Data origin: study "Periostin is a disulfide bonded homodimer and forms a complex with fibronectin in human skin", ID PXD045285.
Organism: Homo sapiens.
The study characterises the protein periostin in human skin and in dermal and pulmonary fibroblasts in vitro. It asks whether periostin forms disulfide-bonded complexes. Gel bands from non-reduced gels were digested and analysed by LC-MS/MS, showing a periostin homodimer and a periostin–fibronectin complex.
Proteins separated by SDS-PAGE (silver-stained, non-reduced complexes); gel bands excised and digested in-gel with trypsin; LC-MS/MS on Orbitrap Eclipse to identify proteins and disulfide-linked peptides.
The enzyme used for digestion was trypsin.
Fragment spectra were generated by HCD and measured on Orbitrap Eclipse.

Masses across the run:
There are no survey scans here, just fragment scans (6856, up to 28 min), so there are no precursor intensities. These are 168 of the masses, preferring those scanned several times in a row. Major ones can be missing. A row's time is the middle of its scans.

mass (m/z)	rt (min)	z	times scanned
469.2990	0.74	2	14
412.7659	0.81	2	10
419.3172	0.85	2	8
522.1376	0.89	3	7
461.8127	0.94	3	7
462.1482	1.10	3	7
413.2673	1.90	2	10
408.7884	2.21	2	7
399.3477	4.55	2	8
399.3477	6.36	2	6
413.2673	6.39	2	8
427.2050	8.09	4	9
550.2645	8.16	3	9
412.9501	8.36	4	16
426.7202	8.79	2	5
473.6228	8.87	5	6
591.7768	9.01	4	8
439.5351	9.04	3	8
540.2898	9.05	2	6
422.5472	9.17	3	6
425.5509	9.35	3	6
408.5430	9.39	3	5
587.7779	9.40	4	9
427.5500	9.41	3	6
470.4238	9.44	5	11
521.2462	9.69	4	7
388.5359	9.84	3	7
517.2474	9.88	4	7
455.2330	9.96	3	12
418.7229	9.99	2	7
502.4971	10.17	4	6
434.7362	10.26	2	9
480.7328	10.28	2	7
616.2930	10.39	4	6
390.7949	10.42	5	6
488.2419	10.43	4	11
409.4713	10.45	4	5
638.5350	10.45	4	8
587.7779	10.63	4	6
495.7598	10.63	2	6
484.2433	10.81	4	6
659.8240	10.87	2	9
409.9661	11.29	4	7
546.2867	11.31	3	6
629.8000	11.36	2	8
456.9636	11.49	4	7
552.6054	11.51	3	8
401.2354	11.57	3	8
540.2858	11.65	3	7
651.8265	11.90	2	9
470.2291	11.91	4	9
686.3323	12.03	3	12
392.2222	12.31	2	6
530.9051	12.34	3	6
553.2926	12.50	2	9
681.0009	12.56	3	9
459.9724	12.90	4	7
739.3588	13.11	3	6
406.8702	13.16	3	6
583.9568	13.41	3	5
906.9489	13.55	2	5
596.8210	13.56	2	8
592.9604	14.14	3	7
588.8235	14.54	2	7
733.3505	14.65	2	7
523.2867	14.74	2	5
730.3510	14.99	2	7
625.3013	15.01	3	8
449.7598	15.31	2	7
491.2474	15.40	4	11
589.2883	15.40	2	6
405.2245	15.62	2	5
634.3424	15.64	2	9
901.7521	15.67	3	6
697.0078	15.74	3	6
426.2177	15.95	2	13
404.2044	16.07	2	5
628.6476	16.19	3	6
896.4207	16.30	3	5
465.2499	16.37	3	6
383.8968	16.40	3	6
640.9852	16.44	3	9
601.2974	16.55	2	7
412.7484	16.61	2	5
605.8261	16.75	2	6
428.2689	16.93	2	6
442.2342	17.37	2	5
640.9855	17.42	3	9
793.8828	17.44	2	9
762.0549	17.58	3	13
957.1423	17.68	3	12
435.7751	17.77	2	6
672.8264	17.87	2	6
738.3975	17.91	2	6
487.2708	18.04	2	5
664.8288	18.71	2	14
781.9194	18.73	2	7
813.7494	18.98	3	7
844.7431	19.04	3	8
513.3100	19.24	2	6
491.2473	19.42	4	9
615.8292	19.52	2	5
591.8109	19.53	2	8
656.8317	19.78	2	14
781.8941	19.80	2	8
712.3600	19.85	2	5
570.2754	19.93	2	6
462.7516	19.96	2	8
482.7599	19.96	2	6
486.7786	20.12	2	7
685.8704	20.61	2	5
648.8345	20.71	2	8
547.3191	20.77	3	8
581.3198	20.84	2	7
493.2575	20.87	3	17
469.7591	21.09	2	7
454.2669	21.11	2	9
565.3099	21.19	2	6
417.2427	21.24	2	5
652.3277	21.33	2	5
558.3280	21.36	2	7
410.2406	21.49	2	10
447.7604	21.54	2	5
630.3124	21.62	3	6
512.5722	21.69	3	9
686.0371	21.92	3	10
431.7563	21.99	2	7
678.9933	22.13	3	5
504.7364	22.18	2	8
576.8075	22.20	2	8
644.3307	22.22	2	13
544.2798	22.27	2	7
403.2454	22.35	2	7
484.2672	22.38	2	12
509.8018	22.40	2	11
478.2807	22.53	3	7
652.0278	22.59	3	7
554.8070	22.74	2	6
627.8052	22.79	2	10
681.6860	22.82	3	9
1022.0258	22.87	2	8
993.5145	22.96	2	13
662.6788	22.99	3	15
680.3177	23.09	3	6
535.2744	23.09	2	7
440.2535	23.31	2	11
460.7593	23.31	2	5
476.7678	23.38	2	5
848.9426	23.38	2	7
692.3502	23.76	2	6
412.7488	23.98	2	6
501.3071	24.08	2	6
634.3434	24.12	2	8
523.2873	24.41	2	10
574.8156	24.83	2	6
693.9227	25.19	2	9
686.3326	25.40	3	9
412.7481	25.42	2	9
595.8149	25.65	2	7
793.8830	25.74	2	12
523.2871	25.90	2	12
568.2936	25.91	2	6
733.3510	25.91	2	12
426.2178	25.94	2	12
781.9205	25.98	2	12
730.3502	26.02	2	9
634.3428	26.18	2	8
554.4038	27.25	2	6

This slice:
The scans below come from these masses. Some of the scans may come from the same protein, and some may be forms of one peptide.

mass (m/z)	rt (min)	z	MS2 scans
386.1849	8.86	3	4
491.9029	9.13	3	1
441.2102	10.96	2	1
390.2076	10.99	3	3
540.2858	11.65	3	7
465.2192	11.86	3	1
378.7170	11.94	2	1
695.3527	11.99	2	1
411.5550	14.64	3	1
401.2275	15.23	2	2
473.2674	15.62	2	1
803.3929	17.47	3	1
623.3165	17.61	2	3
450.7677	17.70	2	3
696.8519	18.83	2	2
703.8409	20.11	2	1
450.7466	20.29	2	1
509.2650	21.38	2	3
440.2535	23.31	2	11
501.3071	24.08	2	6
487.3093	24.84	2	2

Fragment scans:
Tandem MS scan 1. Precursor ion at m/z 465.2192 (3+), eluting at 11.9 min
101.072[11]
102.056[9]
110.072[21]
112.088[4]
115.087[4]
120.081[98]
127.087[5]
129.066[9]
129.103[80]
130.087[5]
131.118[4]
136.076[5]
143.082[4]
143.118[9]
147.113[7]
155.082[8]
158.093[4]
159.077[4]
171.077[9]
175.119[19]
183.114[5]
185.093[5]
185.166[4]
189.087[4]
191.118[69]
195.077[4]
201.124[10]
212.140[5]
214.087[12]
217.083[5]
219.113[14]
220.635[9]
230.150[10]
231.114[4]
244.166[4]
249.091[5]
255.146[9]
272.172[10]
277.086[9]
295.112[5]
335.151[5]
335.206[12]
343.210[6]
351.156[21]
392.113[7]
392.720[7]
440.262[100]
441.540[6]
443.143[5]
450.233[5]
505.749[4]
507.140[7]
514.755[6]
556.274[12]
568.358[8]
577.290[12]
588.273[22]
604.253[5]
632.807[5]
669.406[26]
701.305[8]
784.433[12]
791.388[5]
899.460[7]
Identified fragments: y1 = 175.12, y2 = 272.17, y3 = 343.21, y4 = 440.26, y4++ = 220.64, y5 = 568.36, y6 = 669.41, y6++ = 335.21, y7 = 784.43, y7++ = 392.72, y8 = 899.46, y8++ = 450.23, y9++ = 514.76, y10++ = 588.27, y11+++ = 441.54, b2 = 219.11, y1-NH3 = 158.09, y2-NH3 = 255.15, y9-H2O++ = 505.75, y10-CH4SO++ = 556.27, a2 = 191.12, int(N[Deamidated]T-CO) = 189.09, int(TK-H2O) = 212.14, int(N[Deamidated]T) = 217.08, int(TK) = 230.15, int(M[Oxidation]E-CO) = 249.09, int(M[Oxidation]E) = 277.09, int(FM[Oxidation]) = 295.11, int(M[Oxidation]ED) = 392.11, int(M[Oxidation]EDN[Deamidated]) = 507.14, Imm-E = 102.06, Imm-R-NH3 = 112.09, Imm-F = 120.08
Sequence: AFM[Oxidation]EDN[Deamidated]TKPAPR
Match probability: 99%

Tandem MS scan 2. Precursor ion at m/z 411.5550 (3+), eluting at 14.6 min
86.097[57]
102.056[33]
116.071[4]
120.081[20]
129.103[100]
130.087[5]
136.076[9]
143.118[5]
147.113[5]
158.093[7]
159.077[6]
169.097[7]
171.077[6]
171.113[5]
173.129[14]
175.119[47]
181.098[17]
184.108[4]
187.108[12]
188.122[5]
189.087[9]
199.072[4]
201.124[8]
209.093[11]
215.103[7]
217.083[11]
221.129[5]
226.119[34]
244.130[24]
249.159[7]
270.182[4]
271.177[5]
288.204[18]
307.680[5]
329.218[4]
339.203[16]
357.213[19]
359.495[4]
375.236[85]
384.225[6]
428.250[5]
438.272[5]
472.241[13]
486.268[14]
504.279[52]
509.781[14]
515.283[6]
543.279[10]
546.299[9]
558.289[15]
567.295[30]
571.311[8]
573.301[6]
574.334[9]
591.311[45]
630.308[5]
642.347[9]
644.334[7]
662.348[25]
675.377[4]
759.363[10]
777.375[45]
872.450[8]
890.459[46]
Identified fragments: y1 = 175.12, y2 = 288.20, y3 = 375.24, y3++ = 188.12, y4 = 504.28, y5 = 591.31, y6 = 662.35, y7 = 777.38, y8 = 890.46, y9++ = 509.78, y10++ = 567.30, b2 = 215.10, b5 = 571.31, b6 = 642.35, y1-NH3 = 158.09, y2-NH3 = 271.18, y4-H2O = 486.27, y4-NH3++ = 244.13, y5-H2O = 573.30, y6-H2O = 644.33, y7-H2O = 759.36, y8-H2O = 872.45, y10-H2O++ = 558.29, b4-H2O = 438.27, a2 = 187.11, int(AS) = 159.08, int(SL-CO) = 173.13, int(SE-CO) = 189.09, int(SE-H2O) = 199.07, int(SL) = 201.12, int(SE) = 217.08, int(DKL) = 357.21, int(KLDA) = 428.25, int(DKLD) = 472.24, Imm-L/I = 86.10, Imm-E = 102.06
Sequence: VDKLDASESLR
Match probability: 99%

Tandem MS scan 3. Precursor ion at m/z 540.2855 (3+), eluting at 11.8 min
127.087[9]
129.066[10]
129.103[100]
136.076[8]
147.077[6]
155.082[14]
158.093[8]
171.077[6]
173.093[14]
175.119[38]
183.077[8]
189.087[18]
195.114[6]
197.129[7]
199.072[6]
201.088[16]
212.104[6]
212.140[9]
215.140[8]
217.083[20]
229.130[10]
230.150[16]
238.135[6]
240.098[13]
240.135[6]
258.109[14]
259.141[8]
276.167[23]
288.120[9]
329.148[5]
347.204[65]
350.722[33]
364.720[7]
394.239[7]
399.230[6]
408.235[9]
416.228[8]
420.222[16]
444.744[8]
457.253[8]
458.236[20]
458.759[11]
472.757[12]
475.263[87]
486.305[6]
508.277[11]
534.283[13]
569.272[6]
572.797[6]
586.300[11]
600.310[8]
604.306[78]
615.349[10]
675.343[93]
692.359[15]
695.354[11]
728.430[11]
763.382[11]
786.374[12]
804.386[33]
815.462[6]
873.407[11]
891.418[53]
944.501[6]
Identified fragments: y1 = 175.12, y2 = 276.17, y3 = 347.20, y4 = 475.26, y4++ = 238.14, y5 = 604.31, y6 = 675.34, y7 = 804.39, y8 = 891.42, y12++ = 695.35, b2 = 230.15, b4 = 486.31, b5 = 615.35, b6 = 728.43, b6++ = 364.72, b7 = 815.46, b7++ = 408.24, b8 = 944.50, b8++ = 472.76, b9++ = 508.28, b10++ = 572.80, y1-NH3 = 158.09, y2-NH3 = 259.14, y4-H2O = 457.25, y4-NH3 = 458.24, y4-H2O++ = 229.13, y5-H2O = 586.30, y7-H2O = 786.37, y8-H2O = 873.41, b2-H2O = 212.14, b7-H2O++ = 399.23, precursor-H2O+++ = 534.28, int(AT-H2O) = 155.08, int(AT) = 173.09, int(EA-H2O) = 183.08, int(SE-CO) = 189.09, int(SE-H2O) = 199.07, int(EA) = 201.09, int(SE) = 217.08, int(QE-H2O) = 240.10, int(QE) = 258.11, int(SEA) = 288.12, int(AEQ) = 329.15
Sequence: TKKQELSEAEQATR
Match probability: 98%

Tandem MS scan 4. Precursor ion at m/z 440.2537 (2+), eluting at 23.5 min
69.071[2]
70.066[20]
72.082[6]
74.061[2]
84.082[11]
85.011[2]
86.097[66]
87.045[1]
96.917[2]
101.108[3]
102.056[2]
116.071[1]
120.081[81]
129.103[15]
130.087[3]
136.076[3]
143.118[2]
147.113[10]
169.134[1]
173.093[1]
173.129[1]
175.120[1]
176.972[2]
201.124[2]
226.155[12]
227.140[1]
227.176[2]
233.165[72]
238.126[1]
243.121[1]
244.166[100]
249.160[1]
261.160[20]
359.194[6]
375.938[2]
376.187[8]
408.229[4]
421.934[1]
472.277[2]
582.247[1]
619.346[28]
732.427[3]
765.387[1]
Identified fragments: y1 = 147.11, y2 = 244.17, y3 = 359.19, y4 = 472.28, y5 = 619.35, y6 = 732.43, b2 = 261.16, b3 = 408.23, y1-H2O = 129.10, y1-NH3 = 130.09, y2-H2O = 226.16, y2-NH3 = 227.14, a2 = 233.17, int(FID) = 376.19, Imm-P = 70.07, Imm-K-NH3 = 84.08, Imm-L/I = 86.10, Imm-K = 101.11, Imm-F = 120.08
Sequence: FIFIDPK
Match probability: 99%

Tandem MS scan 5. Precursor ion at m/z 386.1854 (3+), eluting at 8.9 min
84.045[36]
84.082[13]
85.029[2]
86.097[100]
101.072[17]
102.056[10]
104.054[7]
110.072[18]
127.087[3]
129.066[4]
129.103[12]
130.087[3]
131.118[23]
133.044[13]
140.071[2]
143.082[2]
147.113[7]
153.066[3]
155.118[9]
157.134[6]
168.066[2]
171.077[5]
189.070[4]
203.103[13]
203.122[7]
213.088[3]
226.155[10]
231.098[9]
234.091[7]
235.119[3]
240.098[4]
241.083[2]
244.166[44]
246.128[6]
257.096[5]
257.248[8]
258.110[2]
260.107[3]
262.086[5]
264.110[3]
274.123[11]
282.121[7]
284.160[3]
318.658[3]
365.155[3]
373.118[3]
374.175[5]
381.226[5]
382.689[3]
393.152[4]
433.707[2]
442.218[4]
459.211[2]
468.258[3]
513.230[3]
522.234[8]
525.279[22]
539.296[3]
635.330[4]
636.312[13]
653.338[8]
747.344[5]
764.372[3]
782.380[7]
Identified fragments: y1 = 147.11, y2 = 244.17, y3 = 381.23, y4 = 468.26, y5 = 525.28, y6 = 653.34, y7 = 782.38, y8++ = 442.22, y9++ = 522.23, b2 = 274.12, y1-H2O = 129.10, y1-NH3 = 130.09, y2-H2O = 226.16, y6-H2O = 635.33, y6-NH3 = 636.31, y6-NH3++ = 318.66, y7-H2O = 764.37, y7-H2O++ = 382.69, y8-NH3++ = 433.71, y9-H2O++ = 513.23, a2 = 246.13, int(TE-CO) = 203.10, int(TE-H2O) = 213.09, int(TE) = 231.10, int(C[Carbamidomethyl]T-CO) = 234.09, int(HP) = 235.12, int(EQ-H2O) = 240.10, int(EQ) = 258.11, int(C[Carbamidomethyl]T) = 262.09, int(GSH-H2O) = 264.11, int(GSH) = 282.12, Imm-E-H2O = 84.05, Imm-K-NH3 = 84.08, Imm-L/I = 86.10, Imm-Q = 101.07, Imm-E = 102.06, Imm-H = 110.07, Imm-C(cam) = 133.04
Sequence: LC[Carbamidomethyl]TEQGSHPK
Match probability: 99%

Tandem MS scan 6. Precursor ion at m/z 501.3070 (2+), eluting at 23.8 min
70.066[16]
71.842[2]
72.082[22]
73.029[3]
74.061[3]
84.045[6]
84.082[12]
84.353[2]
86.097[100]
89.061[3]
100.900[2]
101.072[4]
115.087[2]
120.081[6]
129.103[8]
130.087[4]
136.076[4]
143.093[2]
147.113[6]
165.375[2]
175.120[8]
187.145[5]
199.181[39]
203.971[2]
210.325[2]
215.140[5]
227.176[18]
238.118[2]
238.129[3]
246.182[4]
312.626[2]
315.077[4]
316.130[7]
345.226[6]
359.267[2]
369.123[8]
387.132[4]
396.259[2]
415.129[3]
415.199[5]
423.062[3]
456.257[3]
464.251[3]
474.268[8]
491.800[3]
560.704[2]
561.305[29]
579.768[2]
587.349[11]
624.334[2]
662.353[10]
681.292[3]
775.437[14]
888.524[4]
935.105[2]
Identified fragments: y1 = 147.11, y2 = 246.18, y3 = 464.25, y4 = 561.31, y5 = 662.35, y6 = 775.44, y7 = 888.52, b2 = 227.18, y1-H2O = 129.10, y1-NH3 = 130.09, a2 = 199.18, int(LT-CO) = 187.15, int(LT) = 215.14, int(PW[Dioxidation]) = 316.13, int(PW[Dioxidation]V) = 415.20, Imm-P = 70.07, Imm-V = 72.08, Imm-T = 74.06, Imm-K-NH3 = 84.08, Imm-L/I = 86.10
Sequence: LLLTPW[Dioxidation]VK
Match probability: 90%

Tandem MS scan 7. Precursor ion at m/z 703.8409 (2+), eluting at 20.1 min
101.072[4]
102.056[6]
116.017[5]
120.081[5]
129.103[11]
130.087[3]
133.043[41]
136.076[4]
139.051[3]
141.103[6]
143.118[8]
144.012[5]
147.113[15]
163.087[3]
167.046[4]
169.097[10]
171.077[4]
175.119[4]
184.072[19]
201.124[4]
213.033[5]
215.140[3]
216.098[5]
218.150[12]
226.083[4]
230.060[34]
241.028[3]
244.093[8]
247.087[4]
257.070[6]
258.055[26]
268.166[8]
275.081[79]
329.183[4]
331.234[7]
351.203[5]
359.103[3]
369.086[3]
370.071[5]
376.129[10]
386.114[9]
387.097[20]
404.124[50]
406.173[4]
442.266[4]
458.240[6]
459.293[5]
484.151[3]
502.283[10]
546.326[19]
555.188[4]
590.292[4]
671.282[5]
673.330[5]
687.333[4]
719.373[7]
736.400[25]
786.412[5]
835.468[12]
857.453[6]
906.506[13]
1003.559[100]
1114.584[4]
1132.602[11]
Identified fragments: y1 = 147.11, y2 = 218.15, y3 = 331.23, y4 = 459.29, y5 = 546.33, y6 = 736.40, y7 = 835.47, y8 = 906.51, y9 = 1003.56, y9++ = 502.28, y10 = 1132.60, b2 = 275.08, b3 = 404.12, b6 = 671.28, y1-H2O = 129.10, y1-NH3 = 130.09, y2-NH3 = 201.12, y4-NH3 = 442.27, y6-NH3 = 719.37, y10-H2O = 1114.58, b2-H2O = 257.07, b2-NH3 = 258.06, b3-H2O = 386.11, b3-NH3 = 387.10, b4-NH3 = 484.15, b5-NH3 = 555.19, a1 = 133.04, a2 = 247.09, a3 = 376.13, int(PA-CO) = 141.10, int(PA) = 169.10, int(SQ) = 216.10, int(NE-H2O) = 226.08, int(NE) = 244.09, int(PAV) = 268.17, int(SQL) = 329.18, int(W[Trp->Kynurenin]SQ) = 406.17, int(PAVW[Trp->Kynurenin]) = 458.24, int(PAVW[Trp->Kynurenin]SQ) = 673.33, Imm-Q = 101.07, Imm-E = 102.06
Sequence: C[Carbamidomethyl]NEPAVW[Trp->Kynurenin]SQLAK
Match probability: 90%

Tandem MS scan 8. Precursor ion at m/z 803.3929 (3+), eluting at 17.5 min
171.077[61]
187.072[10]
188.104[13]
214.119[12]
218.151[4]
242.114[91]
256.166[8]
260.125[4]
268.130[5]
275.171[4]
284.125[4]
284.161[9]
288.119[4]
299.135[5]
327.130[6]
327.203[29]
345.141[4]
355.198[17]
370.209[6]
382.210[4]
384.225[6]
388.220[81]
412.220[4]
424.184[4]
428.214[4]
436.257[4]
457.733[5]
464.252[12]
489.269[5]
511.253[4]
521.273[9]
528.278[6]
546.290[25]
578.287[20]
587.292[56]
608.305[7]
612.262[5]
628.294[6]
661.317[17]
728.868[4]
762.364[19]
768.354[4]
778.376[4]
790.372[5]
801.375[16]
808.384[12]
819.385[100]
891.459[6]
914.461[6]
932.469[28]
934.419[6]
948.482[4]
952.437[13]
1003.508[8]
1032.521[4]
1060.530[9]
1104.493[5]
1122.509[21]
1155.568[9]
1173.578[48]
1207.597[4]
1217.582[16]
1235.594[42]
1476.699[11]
Identified fragments: y2 = 218.15, y3 = 275.17, y4 = 388.22, y5 = 489.27, y6 = 546.29, y7 = 661.32, y8 = 762.36, y9 = 819.39, y10 = 932.47, y11 = 1003.51, y12 = 1060.53, y13 = 1173.58, y13++ = 587.29, y16++ = 728.87, y23++ = 1032.52, b2 = 187.07, b3 = 288.12, b4 = 345.14, b7 = 612.26, b9 = 808.38, b11 = 952.44, b13 = 1122.51, b14 = 1235.59, b17 = 1476.70, y4-H2O = 370.21, y6-H2O = 528.28, y9-H2O = 801.38, y10-H2O = 914.46, y10-H2O++ = 457.73, y13-H2O = 1155.57, y13-H2O++ = 578.29, b4-H2O = 327.13, b5-H2O = 424.18, b9-H2O = 790.37, b13-H2O = 1104.49, b14-H2O = 1217.58, a3 = 260.13, a14 = 1207.60, int(P[Oxidation]G) = 171.08, int(P[Oxidation]GA) = 242.11, int(GPP[Oxidation]) = 268.13, int(P[Oxidation]GL) = 284.16, int(LP[Oxidation]GA) = 355.20, int(P[Oxidation]GAIG) = 412.22, int(PP[Oxidation]GPV) = 464.25, int(P[Oxidation]GPVGS) = 511.25, int(PP[Oxidation]GPVG) = 521.27
Sequence: GETGPP[Oxidation]GPVGSP[Oxidation]GLP[Oxidation]GAIGTDGTP[Oxidation]GAK
Match probability: 70%
Alternative assignments: none of these - 30%

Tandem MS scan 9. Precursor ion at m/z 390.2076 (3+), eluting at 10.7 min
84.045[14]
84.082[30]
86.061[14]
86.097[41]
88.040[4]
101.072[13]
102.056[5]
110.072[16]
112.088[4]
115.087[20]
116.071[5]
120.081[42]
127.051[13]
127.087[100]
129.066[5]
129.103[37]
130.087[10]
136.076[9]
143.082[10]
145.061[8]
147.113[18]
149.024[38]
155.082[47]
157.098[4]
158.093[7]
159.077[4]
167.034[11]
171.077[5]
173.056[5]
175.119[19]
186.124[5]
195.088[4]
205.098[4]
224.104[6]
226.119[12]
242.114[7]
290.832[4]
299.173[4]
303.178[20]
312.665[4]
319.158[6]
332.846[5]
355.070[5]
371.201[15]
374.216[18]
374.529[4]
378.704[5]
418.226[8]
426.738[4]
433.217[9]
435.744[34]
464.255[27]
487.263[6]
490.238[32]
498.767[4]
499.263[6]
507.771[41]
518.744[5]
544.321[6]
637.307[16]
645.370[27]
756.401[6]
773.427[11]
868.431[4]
Identified fragments: y1 = 147.11, y6 = 645.37, y7 = 773.43, y8++ = 435.74, y9++ = 464.26, y10++ = 507.77, y11+++ = 371.20, b2 = 155.08, b3 = 242.11, y1-H2O = 129.10, y1-NH3 = 130.09, y7-NH3 = 756.40, y7-NH3++ = 378.70, y8-H2O++ = 426.74, y10-H2O++ = 498.77, y10-NH3++ = 499.26, b3-H2O = 224.10, a2 = 127.09, int(SG-H2O) = 127.05, int(SG) = 145.06, int(GD) = 173.06, int(PQ) = 226.12, int(QGI) = 299.17, Imm-Q-NH3 = 84.05, Imm-K-NH3 = 84.08, Imm-L/I = 86.10, Imm-D = 88.04, Imm-Q = 101.07, Imm-R-NH3 = 112.09
Sequence: GPSGPQGIRGDK
Match probability: 99%

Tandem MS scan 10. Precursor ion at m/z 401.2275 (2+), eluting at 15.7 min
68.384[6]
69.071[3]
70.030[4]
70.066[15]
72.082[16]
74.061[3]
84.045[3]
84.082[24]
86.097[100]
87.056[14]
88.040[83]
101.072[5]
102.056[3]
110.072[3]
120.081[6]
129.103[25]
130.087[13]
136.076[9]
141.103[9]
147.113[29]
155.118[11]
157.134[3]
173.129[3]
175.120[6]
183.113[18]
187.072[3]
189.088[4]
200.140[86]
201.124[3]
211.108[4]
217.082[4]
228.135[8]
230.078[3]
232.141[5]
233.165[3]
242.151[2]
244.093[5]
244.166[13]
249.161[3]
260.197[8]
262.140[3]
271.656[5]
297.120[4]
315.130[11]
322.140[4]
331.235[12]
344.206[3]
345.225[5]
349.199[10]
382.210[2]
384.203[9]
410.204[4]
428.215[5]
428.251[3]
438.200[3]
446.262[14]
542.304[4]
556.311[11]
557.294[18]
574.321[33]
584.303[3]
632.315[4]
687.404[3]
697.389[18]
Identified fragments: y1 = 147.11, y2 = 260.20, y3 = 331.24, y4 = 446.26, y5 = 574.32, y6 = 687.40, y6++ = 344.21, b2 = 228.14, y1-H2O = 129.10, y1-NH3 = 130.09, y4-H2O = 428.25, y5-H2O = 556.31, y5-NH3 = 557.29, b2-NH3 = 211.11, a1 = 87.06, a2 = 200.14, int(DA) = 187.07, int(IQ) = 242.15, int(QD) = 244.09, int(QDA) = 315.13, int(IQDA) = 428.22, Imm-Q-NH3 = 84.05, Imm-K-NH3 = 84.08, Imm-L/I = 86.10, Imm-D = 88.04, Imm-Q = 101.07
Sequence: NIQDALK
Match probability: 99%

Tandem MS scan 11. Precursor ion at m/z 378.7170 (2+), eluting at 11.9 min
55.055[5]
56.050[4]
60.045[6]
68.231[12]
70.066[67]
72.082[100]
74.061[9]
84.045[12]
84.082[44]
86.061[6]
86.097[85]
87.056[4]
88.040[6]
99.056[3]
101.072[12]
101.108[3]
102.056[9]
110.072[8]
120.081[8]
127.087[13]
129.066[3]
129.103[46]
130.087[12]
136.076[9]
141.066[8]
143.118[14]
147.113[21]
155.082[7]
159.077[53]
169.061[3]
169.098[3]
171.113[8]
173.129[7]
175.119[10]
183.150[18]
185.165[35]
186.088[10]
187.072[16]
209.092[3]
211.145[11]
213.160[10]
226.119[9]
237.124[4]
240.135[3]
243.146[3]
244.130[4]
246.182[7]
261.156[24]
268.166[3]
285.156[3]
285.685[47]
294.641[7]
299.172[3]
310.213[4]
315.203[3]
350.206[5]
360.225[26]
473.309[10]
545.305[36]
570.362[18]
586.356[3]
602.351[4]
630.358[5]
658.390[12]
Identified fragments: none
Sequence: no confident match

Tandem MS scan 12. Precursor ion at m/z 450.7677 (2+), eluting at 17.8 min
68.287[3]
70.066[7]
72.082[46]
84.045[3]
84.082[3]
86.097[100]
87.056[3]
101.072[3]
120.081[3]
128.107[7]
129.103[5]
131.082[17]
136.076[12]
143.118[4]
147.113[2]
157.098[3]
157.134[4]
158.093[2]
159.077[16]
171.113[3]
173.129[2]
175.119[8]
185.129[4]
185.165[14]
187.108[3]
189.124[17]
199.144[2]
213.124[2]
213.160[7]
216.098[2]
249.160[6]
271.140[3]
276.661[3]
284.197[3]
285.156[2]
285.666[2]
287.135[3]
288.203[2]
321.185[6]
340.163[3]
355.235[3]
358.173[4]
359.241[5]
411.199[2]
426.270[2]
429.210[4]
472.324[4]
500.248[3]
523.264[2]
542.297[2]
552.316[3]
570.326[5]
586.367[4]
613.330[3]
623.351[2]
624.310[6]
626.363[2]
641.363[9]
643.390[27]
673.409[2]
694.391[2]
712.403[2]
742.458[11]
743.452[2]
Identified fragments: y1 = 175.12, y2 = 288.20, y3 = 359.24, y4 = 472.32, y5 = 586.37, y6 = 643.39, y7 = 742.46, b2 = 159.08, b5 = 429.21, b6 = 542.30, b7 = 613.33, y1-NH3 = 158.09, y6-NH3 = 626.36, b5-H2O = 411.20, a2 = 131.08, int(VG-CO) = 129.10, int(AV-CO) = 143.12, int(VG) = 157.10, int(LA-CO) = 157.13, int(AV) = 171.11, int(LA) = 185.13, int(VGN) = 271.14, int(GNL) = 285.16, Imm-V = 72.08, Imm-L/I = 86.10, Imm-N = 87.06
Sequence: SAVGNLALR
Match probability: 99%

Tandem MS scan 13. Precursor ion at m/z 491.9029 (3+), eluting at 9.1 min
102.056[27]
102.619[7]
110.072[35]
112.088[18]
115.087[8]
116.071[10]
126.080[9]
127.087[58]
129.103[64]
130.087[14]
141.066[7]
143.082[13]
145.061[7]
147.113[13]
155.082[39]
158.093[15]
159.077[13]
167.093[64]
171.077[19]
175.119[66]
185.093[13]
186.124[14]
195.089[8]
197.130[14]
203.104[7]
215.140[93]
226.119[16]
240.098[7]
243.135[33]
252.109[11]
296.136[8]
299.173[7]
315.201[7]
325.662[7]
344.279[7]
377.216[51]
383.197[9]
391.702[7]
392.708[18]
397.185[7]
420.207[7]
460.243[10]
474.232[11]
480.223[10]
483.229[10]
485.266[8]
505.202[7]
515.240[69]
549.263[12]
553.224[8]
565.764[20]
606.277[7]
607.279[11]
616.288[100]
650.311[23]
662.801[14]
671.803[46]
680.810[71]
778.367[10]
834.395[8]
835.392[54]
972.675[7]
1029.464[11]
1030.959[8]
Identified fragments: y1 = 175.12, y3 = 377.22, y5 = 549.26, y6 = 650.31, y6++ = 325.66, y7 = 778.37, y8 = 835.39, y9 = 1029.46, y9++ = 515.24, y10++ = 565.76, y11++ = 616.29, y12++ = 680.81, b2 = 243.14, y1-NH3 = 158.09, y4-H2O = 474.23, y11-H2O++ = 607.28, y12-H2O++ = 671.80, a2 = 215.14, int(TG-H2O) = 141.07, int(TG) = 159.08, int(TT-H2O) = 185.09, int(TT) = 203.10, int(H[Carbamidomethyl]G) = 252.11, int(TH[Carbamidomethyl]) = 296.14, int(TTH[Carbamidomethyl]) = 397.19, Imm-E = 102.06, Imm-H = 110.07, Imm-R-NH3 = 112.09
Sequence: LETTH[Carbamidomethyl]GQTGDTTR
Match probability: 90%

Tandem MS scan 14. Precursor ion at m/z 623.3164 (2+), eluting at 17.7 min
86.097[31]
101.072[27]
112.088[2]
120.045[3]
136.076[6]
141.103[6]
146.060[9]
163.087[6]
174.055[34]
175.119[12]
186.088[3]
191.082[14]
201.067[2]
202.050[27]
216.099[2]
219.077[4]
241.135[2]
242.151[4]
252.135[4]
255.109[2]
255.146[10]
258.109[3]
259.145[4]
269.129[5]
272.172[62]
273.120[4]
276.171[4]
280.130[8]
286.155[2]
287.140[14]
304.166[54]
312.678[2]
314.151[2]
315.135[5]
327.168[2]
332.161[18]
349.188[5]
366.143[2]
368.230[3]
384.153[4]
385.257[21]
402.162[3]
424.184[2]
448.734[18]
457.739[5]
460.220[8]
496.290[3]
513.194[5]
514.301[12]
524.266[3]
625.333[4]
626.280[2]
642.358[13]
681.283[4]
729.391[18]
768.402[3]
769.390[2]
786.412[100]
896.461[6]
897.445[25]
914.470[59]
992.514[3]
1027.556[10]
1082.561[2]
Identified fragments: y1 = 175.12, y2 = 272.17, y3 = 385.26, y4 = 514.30, y5 = 642.36, y6 = 729.39, y7 = 786.41, y8 = 914.47, y8++ = 457.74, y9 = 1027.56, b2 = 332.16, b3 = 460.22, y2-NH3 = 255.15, y3-NH3 = 368.23, y4-H2O = 496.29, y5-NH3 = 625.33, y5-H2O++ = 312.68, y7-H2O = 768.40, y7-NH3 = 769.39, y8-H2O = 896.46, y8-NH3 = 897.45, y8-H2O++ = 448.73, b2-H2O = 314.15, a1 = 191.08, a2 = 304.17, int(QG) = 186.09, int(SQ) = 216.10, int(LQ) = 242.15, int(QGS-H2O) = 255.11, int(QE) = 258.11, int(QGS) = 273.12, int(GSQE) = 402.16, Imm-L/I = 86.10, Imm-Q = 101.07, Imm-R-NH3 = 112.09
Sequence: W[Dioxidation]LQGSQELPR
Match probability: 90%

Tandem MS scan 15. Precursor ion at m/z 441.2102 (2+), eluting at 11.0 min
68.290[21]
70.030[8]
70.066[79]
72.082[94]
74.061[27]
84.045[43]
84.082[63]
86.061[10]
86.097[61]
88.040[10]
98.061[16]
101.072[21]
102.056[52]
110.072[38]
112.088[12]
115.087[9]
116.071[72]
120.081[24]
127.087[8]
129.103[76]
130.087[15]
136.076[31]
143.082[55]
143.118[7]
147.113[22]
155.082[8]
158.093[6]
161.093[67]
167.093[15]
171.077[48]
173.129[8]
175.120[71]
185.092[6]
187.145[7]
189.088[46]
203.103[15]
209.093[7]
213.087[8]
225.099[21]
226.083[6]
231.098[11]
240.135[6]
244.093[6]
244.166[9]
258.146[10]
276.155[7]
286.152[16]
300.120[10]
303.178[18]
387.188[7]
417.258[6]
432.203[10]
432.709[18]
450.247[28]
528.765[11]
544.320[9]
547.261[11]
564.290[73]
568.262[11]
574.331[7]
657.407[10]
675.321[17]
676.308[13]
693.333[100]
Identified fragments: y1 = 175.12, y2 = 303.18, y3 = 450.25, y4 = 564.29, y5 = 693.33, b2 = 189.09, y1-NH3 = 158.09, y2-NH3 = 286.15, y4-NH3 = 547.26, y5-H2O = 675.32, y5-NH3 = 676.31, b2-H2O = 171.08, b3-H2O = 300.12, a2 = 161.09, precursor-H2O++ = 432.20, Imm-T = 74.06, Imm-E-H2O = 84.05, Imm-Q = 101.07, Imm-E = 102.06, Imm-R-NH3 = 112.09, Imm-F = 120.08
Sequence: STENFQR
Match probability: 99%

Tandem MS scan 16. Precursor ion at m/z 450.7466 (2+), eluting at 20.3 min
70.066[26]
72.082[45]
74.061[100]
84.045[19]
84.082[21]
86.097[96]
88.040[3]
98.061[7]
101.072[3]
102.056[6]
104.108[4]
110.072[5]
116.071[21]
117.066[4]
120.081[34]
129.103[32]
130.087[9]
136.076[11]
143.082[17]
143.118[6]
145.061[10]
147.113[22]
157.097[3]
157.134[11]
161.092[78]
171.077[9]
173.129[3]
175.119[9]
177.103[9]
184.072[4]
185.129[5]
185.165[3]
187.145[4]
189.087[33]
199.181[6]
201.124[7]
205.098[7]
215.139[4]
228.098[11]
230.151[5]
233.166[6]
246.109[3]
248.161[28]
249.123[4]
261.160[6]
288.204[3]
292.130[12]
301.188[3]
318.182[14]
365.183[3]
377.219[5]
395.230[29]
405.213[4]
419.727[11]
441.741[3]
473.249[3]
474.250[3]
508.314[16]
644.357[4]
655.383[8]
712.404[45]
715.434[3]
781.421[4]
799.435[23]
Identified fragments: y1 = 147.11, y4 = 508.31, y5 = 655.38, y6 = 712.40, b2 = 189.09, b3 = 246.11, y1-H2O = 129.10, y1-NH3 = 130.09, b2-H2O = 171.08, b3-H2O = 228.10, a2 = 161.09, precursor-H2O++ = 441.74, Imm-T = 74.06, Imm-K-NH3 = 84.08, Imm-L/I = 86.10, Imm-F = 120.08
Sequence: STGFFTIK
Match probability: 85%
Alternative assignments: STGFFITK - 10%
These differ by one swap of neighbours.

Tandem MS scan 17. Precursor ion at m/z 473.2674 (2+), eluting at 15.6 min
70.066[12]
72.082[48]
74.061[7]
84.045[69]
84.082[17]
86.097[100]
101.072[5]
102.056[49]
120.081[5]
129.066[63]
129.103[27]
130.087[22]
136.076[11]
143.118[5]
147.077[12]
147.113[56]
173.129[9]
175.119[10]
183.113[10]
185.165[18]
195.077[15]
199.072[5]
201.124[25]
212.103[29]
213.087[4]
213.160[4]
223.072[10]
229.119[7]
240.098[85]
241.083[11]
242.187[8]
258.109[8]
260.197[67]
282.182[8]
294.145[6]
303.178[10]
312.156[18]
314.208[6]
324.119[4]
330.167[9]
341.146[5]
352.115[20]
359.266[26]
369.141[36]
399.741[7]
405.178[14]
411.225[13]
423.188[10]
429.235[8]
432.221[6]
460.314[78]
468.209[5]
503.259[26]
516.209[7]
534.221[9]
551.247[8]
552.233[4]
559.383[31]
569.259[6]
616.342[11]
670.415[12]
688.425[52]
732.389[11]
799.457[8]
Identified fragments: y1 = 147.11, y2 = 260.20, y3 = 359.27, y4 = 460.31, y5 = 559.38, y6 = 688.43, b2 = 258.11, y1-H2O = 129.10, y1-NH3 = 130.09, y2-H2O = 242.19, y6-H2O = 670.42, y7-NH3 = 799.46, y7-H2O++ = 399.74, b2-H2O = 240.10, b2-NH3 = 241.08, b3-H2O = 369.14, b4-H2O = 468.21, b5-H2O = 569.26, a1 = 102.06, int(VT-CO) = 173.13, int(VT-H2O) = 183.11, int(VL-CO) = 185.17, int(VT) = 201.12, int(VL) = 213.16, int(EV) = 229.12, int(EVT-H2O) = 312.16, int(TVL) = 314.21, int(EVT) = 330.17, int(EVTV) = 429.24, Imm-V = 72.08, Imm-T = 74.06, Imm-E-H2O = 84.05, Imm-K-NH3 = 84.08, Imm-L/I = 86.10, Imm-Q = 101.07
Sequence: EQEVTVLK
Match probability: 99%

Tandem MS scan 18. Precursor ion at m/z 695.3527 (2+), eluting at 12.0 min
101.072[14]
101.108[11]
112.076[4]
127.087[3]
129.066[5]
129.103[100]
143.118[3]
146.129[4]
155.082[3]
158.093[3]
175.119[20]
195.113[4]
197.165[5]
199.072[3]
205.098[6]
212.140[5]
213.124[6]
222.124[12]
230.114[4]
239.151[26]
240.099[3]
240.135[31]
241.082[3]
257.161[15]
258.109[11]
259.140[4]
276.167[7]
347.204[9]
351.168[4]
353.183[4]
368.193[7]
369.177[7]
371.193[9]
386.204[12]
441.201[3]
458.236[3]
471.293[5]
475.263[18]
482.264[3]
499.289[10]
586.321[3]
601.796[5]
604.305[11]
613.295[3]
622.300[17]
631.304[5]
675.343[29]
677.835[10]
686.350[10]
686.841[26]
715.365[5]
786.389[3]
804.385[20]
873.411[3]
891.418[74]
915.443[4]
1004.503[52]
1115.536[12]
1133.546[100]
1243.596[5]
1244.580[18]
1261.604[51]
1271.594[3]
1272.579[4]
Against scan 3, this peptide measures about 229.14 Da lighter. Shared peaks include that scan's y1, y2, y3, y4, y5, y6, y7 and y8. Moved by the same mass: that scan's b4 to 257.16 (b2 here), b5 to 386.20 (b3 here), b6 to 499.29 (b4 here), b7 to 586.32 (b5 here), b8 to 715.37 (b6 here).
Identified fragments: y1 = 175.12, y2 = 276.17, y3 = 347.20, y4 = 475.26, y5 = 604.31, y6 = 675.34, y7 = 804.39, y8 = 891.42, y9 = 1004.50, y10 = 1133.55, y11 = 1261.60, y11++ = 631.30, b2 = 257.16, b3 = 386.20, b4 = 499.29, b5 = 586.32, b6 = 715.37, b8 = 915.44, y1-NH3 = 158.09, y2-NH3 = 259.14, y4-NH3 = 458.24, y8-H2O = 873.41, y10-H2O = 1115.54, y11-H2O = 1243.60, y11-NH3 = 1244.58, y11-H2O++ = 622.30, b2-H2O = 239.15, b2-NH3 = 240.14, b3-H2O = 368.19, b3-NH3 = 369.18, b4-NH3 = 482.26, a1 = 101.11, a4 = 471.29, precursor-H2O++ = 686.35, precursor-NH3++ = 686.84, int(QE-CO) = 230.11, int(QE-H2O) = 240.10, int(QE) = 258.11, int(QEL-H2O) = 353.18, int(QEL) = 371.19, Imm-Q = 101.07
Sequence: KQELSEAEQATR
Match probability: 99%

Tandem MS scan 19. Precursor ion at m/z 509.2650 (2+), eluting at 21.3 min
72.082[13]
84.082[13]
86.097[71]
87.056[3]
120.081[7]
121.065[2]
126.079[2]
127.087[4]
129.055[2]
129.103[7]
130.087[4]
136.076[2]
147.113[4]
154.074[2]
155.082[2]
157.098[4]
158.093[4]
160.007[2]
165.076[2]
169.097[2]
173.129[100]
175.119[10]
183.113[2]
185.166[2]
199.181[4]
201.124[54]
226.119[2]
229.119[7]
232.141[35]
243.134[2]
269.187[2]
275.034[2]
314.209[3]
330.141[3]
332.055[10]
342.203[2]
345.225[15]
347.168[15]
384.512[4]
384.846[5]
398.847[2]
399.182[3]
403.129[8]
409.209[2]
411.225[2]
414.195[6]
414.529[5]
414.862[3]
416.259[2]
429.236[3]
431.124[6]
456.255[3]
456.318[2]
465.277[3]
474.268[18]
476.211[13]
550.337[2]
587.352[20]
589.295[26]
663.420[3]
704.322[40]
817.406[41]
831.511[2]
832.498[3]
Identified fragments: y1 = 175.12, y3 = 345.23, y4 = 474.27, y5 = 589.30, y6 = 704.32, y7 = 817.41, y7++ = 409.21, b2 = 201.12, b3 = 314.21, b4 = 429.24, y1-NH3 = 158.09, y4-H2O = 456.26, b2-H2O = 183.11, b4-H2O = 411.23, a2 = 173.13, int(LD) = 229.12, Imm-L/I = 86.10
Sequence: ISLDDEGIR
Match probability: 60%
Alternative assignments: ISDLDEGIR - 15%; none of these - 25%
These differ by one swap of neighbours.

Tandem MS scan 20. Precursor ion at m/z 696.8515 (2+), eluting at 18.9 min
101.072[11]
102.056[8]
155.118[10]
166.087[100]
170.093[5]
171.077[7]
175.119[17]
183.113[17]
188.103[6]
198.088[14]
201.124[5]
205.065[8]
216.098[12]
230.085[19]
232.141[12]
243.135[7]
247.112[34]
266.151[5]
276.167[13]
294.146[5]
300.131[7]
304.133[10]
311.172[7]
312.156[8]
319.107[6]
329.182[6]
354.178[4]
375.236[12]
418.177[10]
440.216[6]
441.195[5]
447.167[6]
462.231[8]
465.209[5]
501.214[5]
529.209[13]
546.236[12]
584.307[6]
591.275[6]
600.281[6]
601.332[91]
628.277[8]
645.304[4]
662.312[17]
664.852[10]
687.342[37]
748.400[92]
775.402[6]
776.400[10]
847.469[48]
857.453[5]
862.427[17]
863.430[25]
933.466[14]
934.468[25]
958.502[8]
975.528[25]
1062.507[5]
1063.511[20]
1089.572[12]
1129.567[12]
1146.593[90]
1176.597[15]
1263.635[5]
Identified fragments: y1 = 175.12, y2 = 276.17, y3 = 375.24, y5 = 601.33, y6 = 748.40, y7 = 847.47, y8 = 975.53, y9 = 1089.57, y10 = 1146.59, b2 = 247.11, b3 = 304.13, b4 = 418.18, b5 = 546.24, b6 = 645.30, y5-NH3 = 584.31, y8-NH3 = 958.50, y10-NH3 = 1129.57, b2-CH4SO = 183.11, b4-CH4SO = 354.18, b5-NH3 = 529.21, b6-NH3 = 628.28, precursor-CH4SO++ = 664.85, int(VT) = 201.12, int(M[Oxidation]G) = 205.07, int(GNQ) = 300.13, int(M[Oxidation]GN) = 319.11, int(M[Oxidation]GNQ) = 447.17, Imm-Q = 101.07, Imm-E = 102.06
Sequence: VM[Oxidation]GNQVFPEVTR
Match probability: 99%
Further peaks fit a co-eluting peptide: QSLEASLAETEGR, 2+, precursor 695.85. Ions: b2 = 216.10, y2 = 232.14, b3 = 329.18, y4 = 462.23, y5 = 591.28, y6 = 662.31, y8 = 862.43, y9 = 933.47, y10 = 1062.51

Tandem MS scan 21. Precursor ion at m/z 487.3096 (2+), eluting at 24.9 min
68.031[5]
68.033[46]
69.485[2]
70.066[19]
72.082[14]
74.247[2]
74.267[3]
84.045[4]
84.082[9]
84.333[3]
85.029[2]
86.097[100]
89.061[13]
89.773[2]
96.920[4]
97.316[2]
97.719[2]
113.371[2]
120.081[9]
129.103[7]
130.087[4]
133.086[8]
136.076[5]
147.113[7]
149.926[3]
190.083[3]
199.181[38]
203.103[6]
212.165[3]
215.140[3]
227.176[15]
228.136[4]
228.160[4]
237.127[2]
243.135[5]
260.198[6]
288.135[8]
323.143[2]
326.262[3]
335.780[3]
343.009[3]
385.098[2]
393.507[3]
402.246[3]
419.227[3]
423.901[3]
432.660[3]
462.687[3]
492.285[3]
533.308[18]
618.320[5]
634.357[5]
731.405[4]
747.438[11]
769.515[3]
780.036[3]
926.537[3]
Against scan 6, the neutral mass is about 27.99 Da lighter. Recurring here: scan 6's b2 and y1. Shifted by that mass: that scan's y4 to 533.31, y5 to 634.36, y6 to 747.44.
Identified fragments: y1 = 147.11, y4 = 533.31, y5 = 634.36, y6 = 747.44, b2 = 227.18, y1-H2O = 129.10, y1-NH3 = 130.09, y3-NH3 = 419.23, a2 = 199.18, int(LT) = 215.14, int(PW[Trp->Kynurenin]) = 288.14, Imm-P = 70.07, Imm-V = 72.08, Imm-K-NH3 = 84.08, Imm-L/I = 86.10
Sequence: LLLTPW[Trp->Kynurenin]VK
Match probability: 85%
Alternative assignments: none of these - 15%

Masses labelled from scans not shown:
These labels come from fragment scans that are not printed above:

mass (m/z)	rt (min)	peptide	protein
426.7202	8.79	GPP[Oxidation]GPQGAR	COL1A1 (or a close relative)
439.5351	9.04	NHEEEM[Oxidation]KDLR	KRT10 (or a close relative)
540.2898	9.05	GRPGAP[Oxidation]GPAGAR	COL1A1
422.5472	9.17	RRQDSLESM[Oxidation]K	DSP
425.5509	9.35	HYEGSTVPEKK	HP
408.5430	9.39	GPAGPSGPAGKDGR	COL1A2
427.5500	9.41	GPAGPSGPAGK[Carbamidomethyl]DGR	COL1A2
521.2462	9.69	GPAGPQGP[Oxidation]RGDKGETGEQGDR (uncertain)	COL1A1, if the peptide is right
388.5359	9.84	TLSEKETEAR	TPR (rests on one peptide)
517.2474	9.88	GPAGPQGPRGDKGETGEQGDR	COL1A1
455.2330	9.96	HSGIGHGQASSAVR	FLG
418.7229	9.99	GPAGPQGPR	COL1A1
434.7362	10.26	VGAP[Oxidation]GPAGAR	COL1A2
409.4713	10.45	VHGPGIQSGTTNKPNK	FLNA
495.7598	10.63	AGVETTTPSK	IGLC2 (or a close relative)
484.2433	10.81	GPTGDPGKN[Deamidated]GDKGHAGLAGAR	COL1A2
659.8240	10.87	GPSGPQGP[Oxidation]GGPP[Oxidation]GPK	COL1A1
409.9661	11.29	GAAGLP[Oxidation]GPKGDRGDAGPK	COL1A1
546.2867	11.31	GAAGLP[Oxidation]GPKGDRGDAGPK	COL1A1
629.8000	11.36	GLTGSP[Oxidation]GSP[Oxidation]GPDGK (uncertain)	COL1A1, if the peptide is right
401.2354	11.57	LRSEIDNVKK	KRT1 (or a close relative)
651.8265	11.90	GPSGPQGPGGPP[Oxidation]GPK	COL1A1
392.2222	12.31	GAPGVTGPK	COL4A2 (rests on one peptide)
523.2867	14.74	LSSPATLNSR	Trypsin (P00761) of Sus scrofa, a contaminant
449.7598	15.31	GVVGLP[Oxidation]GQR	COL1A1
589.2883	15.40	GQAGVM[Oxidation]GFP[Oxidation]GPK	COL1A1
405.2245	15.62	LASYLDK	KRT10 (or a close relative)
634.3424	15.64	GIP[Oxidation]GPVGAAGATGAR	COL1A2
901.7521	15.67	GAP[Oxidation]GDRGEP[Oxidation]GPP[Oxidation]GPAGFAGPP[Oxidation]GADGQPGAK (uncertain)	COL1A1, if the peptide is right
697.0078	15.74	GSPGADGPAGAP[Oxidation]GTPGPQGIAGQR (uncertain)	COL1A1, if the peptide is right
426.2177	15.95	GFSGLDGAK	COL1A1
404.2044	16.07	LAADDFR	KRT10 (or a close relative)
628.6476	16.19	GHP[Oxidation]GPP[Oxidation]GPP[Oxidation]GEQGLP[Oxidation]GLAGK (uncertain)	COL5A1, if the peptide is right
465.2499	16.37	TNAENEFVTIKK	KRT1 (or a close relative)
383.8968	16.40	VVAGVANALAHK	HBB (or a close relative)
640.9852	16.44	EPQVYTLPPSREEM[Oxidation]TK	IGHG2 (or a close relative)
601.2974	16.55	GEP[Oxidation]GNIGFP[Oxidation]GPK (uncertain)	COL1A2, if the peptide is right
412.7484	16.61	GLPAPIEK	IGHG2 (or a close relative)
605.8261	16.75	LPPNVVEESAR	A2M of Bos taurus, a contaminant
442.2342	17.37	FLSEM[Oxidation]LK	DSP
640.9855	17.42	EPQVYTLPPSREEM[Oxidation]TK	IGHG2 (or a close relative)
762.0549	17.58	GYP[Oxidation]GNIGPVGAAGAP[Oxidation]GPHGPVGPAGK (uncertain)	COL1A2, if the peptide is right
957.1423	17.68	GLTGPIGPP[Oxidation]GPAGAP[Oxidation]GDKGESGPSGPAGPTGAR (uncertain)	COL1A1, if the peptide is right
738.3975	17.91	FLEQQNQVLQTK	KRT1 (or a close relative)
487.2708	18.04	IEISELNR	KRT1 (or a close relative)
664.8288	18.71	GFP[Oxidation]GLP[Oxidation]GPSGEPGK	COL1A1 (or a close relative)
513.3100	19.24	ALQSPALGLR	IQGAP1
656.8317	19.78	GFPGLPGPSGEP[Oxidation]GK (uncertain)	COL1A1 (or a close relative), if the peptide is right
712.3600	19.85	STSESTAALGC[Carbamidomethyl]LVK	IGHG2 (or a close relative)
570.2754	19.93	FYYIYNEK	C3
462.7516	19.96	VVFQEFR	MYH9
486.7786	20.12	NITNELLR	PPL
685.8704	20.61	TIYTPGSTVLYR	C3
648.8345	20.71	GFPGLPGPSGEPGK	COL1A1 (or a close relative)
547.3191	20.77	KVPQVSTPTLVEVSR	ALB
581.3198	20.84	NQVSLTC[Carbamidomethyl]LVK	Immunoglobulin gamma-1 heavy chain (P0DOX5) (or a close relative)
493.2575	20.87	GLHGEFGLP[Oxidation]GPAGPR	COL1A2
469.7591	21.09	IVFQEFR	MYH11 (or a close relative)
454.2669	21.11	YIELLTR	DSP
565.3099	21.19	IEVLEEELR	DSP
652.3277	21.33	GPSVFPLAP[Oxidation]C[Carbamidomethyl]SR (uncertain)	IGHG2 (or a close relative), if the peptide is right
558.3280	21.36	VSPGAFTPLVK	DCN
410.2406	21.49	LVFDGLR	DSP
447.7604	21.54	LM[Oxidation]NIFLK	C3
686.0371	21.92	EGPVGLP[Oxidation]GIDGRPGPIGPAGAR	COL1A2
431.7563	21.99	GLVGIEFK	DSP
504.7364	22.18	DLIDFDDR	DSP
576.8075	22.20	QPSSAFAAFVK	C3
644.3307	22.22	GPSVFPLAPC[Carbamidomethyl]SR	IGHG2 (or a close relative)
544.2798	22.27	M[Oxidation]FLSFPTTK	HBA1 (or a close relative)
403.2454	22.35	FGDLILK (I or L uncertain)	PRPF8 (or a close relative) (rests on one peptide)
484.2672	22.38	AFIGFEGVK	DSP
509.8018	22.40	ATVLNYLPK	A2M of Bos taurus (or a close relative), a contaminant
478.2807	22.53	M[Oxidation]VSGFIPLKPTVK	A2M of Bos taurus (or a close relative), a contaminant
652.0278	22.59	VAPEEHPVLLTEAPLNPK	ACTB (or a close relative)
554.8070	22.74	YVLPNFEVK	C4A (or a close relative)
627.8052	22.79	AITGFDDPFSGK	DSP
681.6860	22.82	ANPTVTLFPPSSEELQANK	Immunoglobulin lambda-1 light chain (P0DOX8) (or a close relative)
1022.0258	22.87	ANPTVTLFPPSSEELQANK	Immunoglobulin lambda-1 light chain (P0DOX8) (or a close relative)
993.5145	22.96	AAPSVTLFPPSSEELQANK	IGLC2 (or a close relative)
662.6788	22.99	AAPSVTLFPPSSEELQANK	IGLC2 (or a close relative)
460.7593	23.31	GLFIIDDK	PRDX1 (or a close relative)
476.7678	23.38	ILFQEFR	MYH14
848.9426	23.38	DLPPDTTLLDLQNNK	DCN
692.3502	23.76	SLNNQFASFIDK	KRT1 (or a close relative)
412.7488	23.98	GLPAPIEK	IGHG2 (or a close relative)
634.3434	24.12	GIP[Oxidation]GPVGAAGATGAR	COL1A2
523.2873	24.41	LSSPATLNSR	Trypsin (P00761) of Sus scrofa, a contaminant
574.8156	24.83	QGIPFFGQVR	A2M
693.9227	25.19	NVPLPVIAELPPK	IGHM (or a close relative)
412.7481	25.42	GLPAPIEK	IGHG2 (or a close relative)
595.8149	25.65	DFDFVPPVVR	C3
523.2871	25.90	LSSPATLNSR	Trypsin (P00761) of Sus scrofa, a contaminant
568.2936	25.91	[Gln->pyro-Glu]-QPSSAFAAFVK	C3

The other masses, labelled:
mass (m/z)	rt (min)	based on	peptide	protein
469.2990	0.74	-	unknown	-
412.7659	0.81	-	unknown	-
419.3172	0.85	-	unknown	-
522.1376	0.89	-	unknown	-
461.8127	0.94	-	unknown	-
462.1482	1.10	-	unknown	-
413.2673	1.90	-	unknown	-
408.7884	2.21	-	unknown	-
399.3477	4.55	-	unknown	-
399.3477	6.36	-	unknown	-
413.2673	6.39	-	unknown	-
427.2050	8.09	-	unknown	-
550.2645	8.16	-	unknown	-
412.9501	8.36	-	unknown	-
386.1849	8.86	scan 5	LC[Carbamidomethyl]TEQGSHPK	MYH11
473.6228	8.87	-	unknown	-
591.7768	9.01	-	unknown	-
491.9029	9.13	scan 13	LETTH[Carbamidomethyl]GQTGDTTR	FLG2
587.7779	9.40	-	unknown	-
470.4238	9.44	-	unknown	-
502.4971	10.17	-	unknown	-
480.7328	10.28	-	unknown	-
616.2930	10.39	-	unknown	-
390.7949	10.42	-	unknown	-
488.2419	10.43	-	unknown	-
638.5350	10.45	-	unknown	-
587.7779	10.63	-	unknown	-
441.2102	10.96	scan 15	STENFQR	A2ML1
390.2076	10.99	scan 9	GPSGPQGIRGDK	COL1A2
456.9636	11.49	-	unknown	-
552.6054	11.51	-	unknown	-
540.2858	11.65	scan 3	TKKQELSEAEQATR	C3
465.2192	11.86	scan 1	AFM[Oxidation]EDN[Deamidated]TKPAPR	OLFML1
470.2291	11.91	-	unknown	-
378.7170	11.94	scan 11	unknown	-
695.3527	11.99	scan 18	KQELSEAEQATR	C3
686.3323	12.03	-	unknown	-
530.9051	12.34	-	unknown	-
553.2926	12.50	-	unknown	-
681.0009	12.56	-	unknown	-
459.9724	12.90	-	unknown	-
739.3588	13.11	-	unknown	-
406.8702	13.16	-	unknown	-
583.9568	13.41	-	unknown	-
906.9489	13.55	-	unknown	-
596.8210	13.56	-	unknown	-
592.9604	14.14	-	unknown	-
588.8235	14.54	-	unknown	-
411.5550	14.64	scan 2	VDKLDASESLR	CLTC
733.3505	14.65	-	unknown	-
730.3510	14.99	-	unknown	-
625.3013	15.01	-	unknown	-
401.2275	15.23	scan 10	NIQDALK	A2ML1
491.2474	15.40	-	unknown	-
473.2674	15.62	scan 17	EQEVTVLK	MYH11
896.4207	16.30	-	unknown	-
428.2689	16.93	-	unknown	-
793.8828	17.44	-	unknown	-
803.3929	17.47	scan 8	GETGPP[Oxidation]GPVGSP[Oxidation]GLP[Oxidation]GAIGTDGTP[Oxidation]GAK (uncertain)	COL5A2, if the peptide is right
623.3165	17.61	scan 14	W[Dioxidation]LQGSQELPR	IGHA1 (or a close relative)
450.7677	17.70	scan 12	SAVGNLALR	OLFML1
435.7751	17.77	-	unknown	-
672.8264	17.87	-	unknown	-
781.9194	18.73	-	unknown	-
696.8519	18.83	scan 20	VM[Oxidation]GNQVFPEVTR	PKP1
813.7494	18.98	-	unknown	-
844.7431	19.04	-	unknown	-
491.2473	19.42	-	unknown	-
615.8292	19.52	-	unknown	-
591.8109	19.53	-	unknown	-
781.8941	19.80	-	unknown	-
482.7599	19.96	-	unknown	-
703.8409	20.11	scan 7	C[Carbamidomethyl]NEPAVW[Trp->Kynurenin]SQLAK	CLTC
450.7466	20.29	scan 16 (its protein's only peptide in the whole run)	STGFFTIK	FANCB (rests on one peptide)
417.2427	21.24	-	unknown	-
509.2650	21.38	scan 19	ISLDDEGIR (uncertain)	-
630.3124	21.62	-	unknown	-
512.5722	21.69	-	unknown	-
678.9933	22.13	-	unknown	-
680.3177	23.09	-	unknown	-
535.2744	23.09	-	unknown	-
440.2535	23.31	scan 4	FIFIDPK	A2ML1
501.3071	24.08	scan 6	LLLTPW[Dioxidation]VK	EIF3A
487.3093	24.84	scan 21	LLLTPW[Trp->Kynurenin]VK	EIF3A
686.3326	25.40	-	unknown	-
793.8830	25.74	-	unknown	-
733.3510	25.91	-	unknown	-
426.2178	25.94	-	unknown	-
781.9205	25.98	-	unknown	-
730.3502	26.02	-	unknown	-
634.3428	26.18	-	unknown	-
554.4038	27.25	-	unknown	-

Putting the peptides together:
- Scans 1 and 12: 2 peptides of Olfactomedin-like protein 1 (OLFML1, Q6UWY5). These scans cover residues 83-91 and 194-205 of its 402 residues.
- Scans 2 and 7: 2 peptides of Clathrin heavy chain 1 (CLTC, Q00610). These scans cover residues 1102-1113 and 1610-1620 of its 1675 residues.
- Scans 3 and 18: 2 peptides of Complement C3 (C3, P01024). These scans cover residues 426-439 of its 1663 residues.
- Scans 4, 10 and 15: 3 peptides of Alpha-2-macroglobulin-like protein 1 (A2ML1, A8K2U0). These scans cover residues 1051-1064 and 1268-1274 of its 1454 residues.
- Scans 5 and 17: 2 peptides of Myosin-11 (MYH11, P35749). These scans cover residues 553-562 and 1173-1180 of its 1972 residues.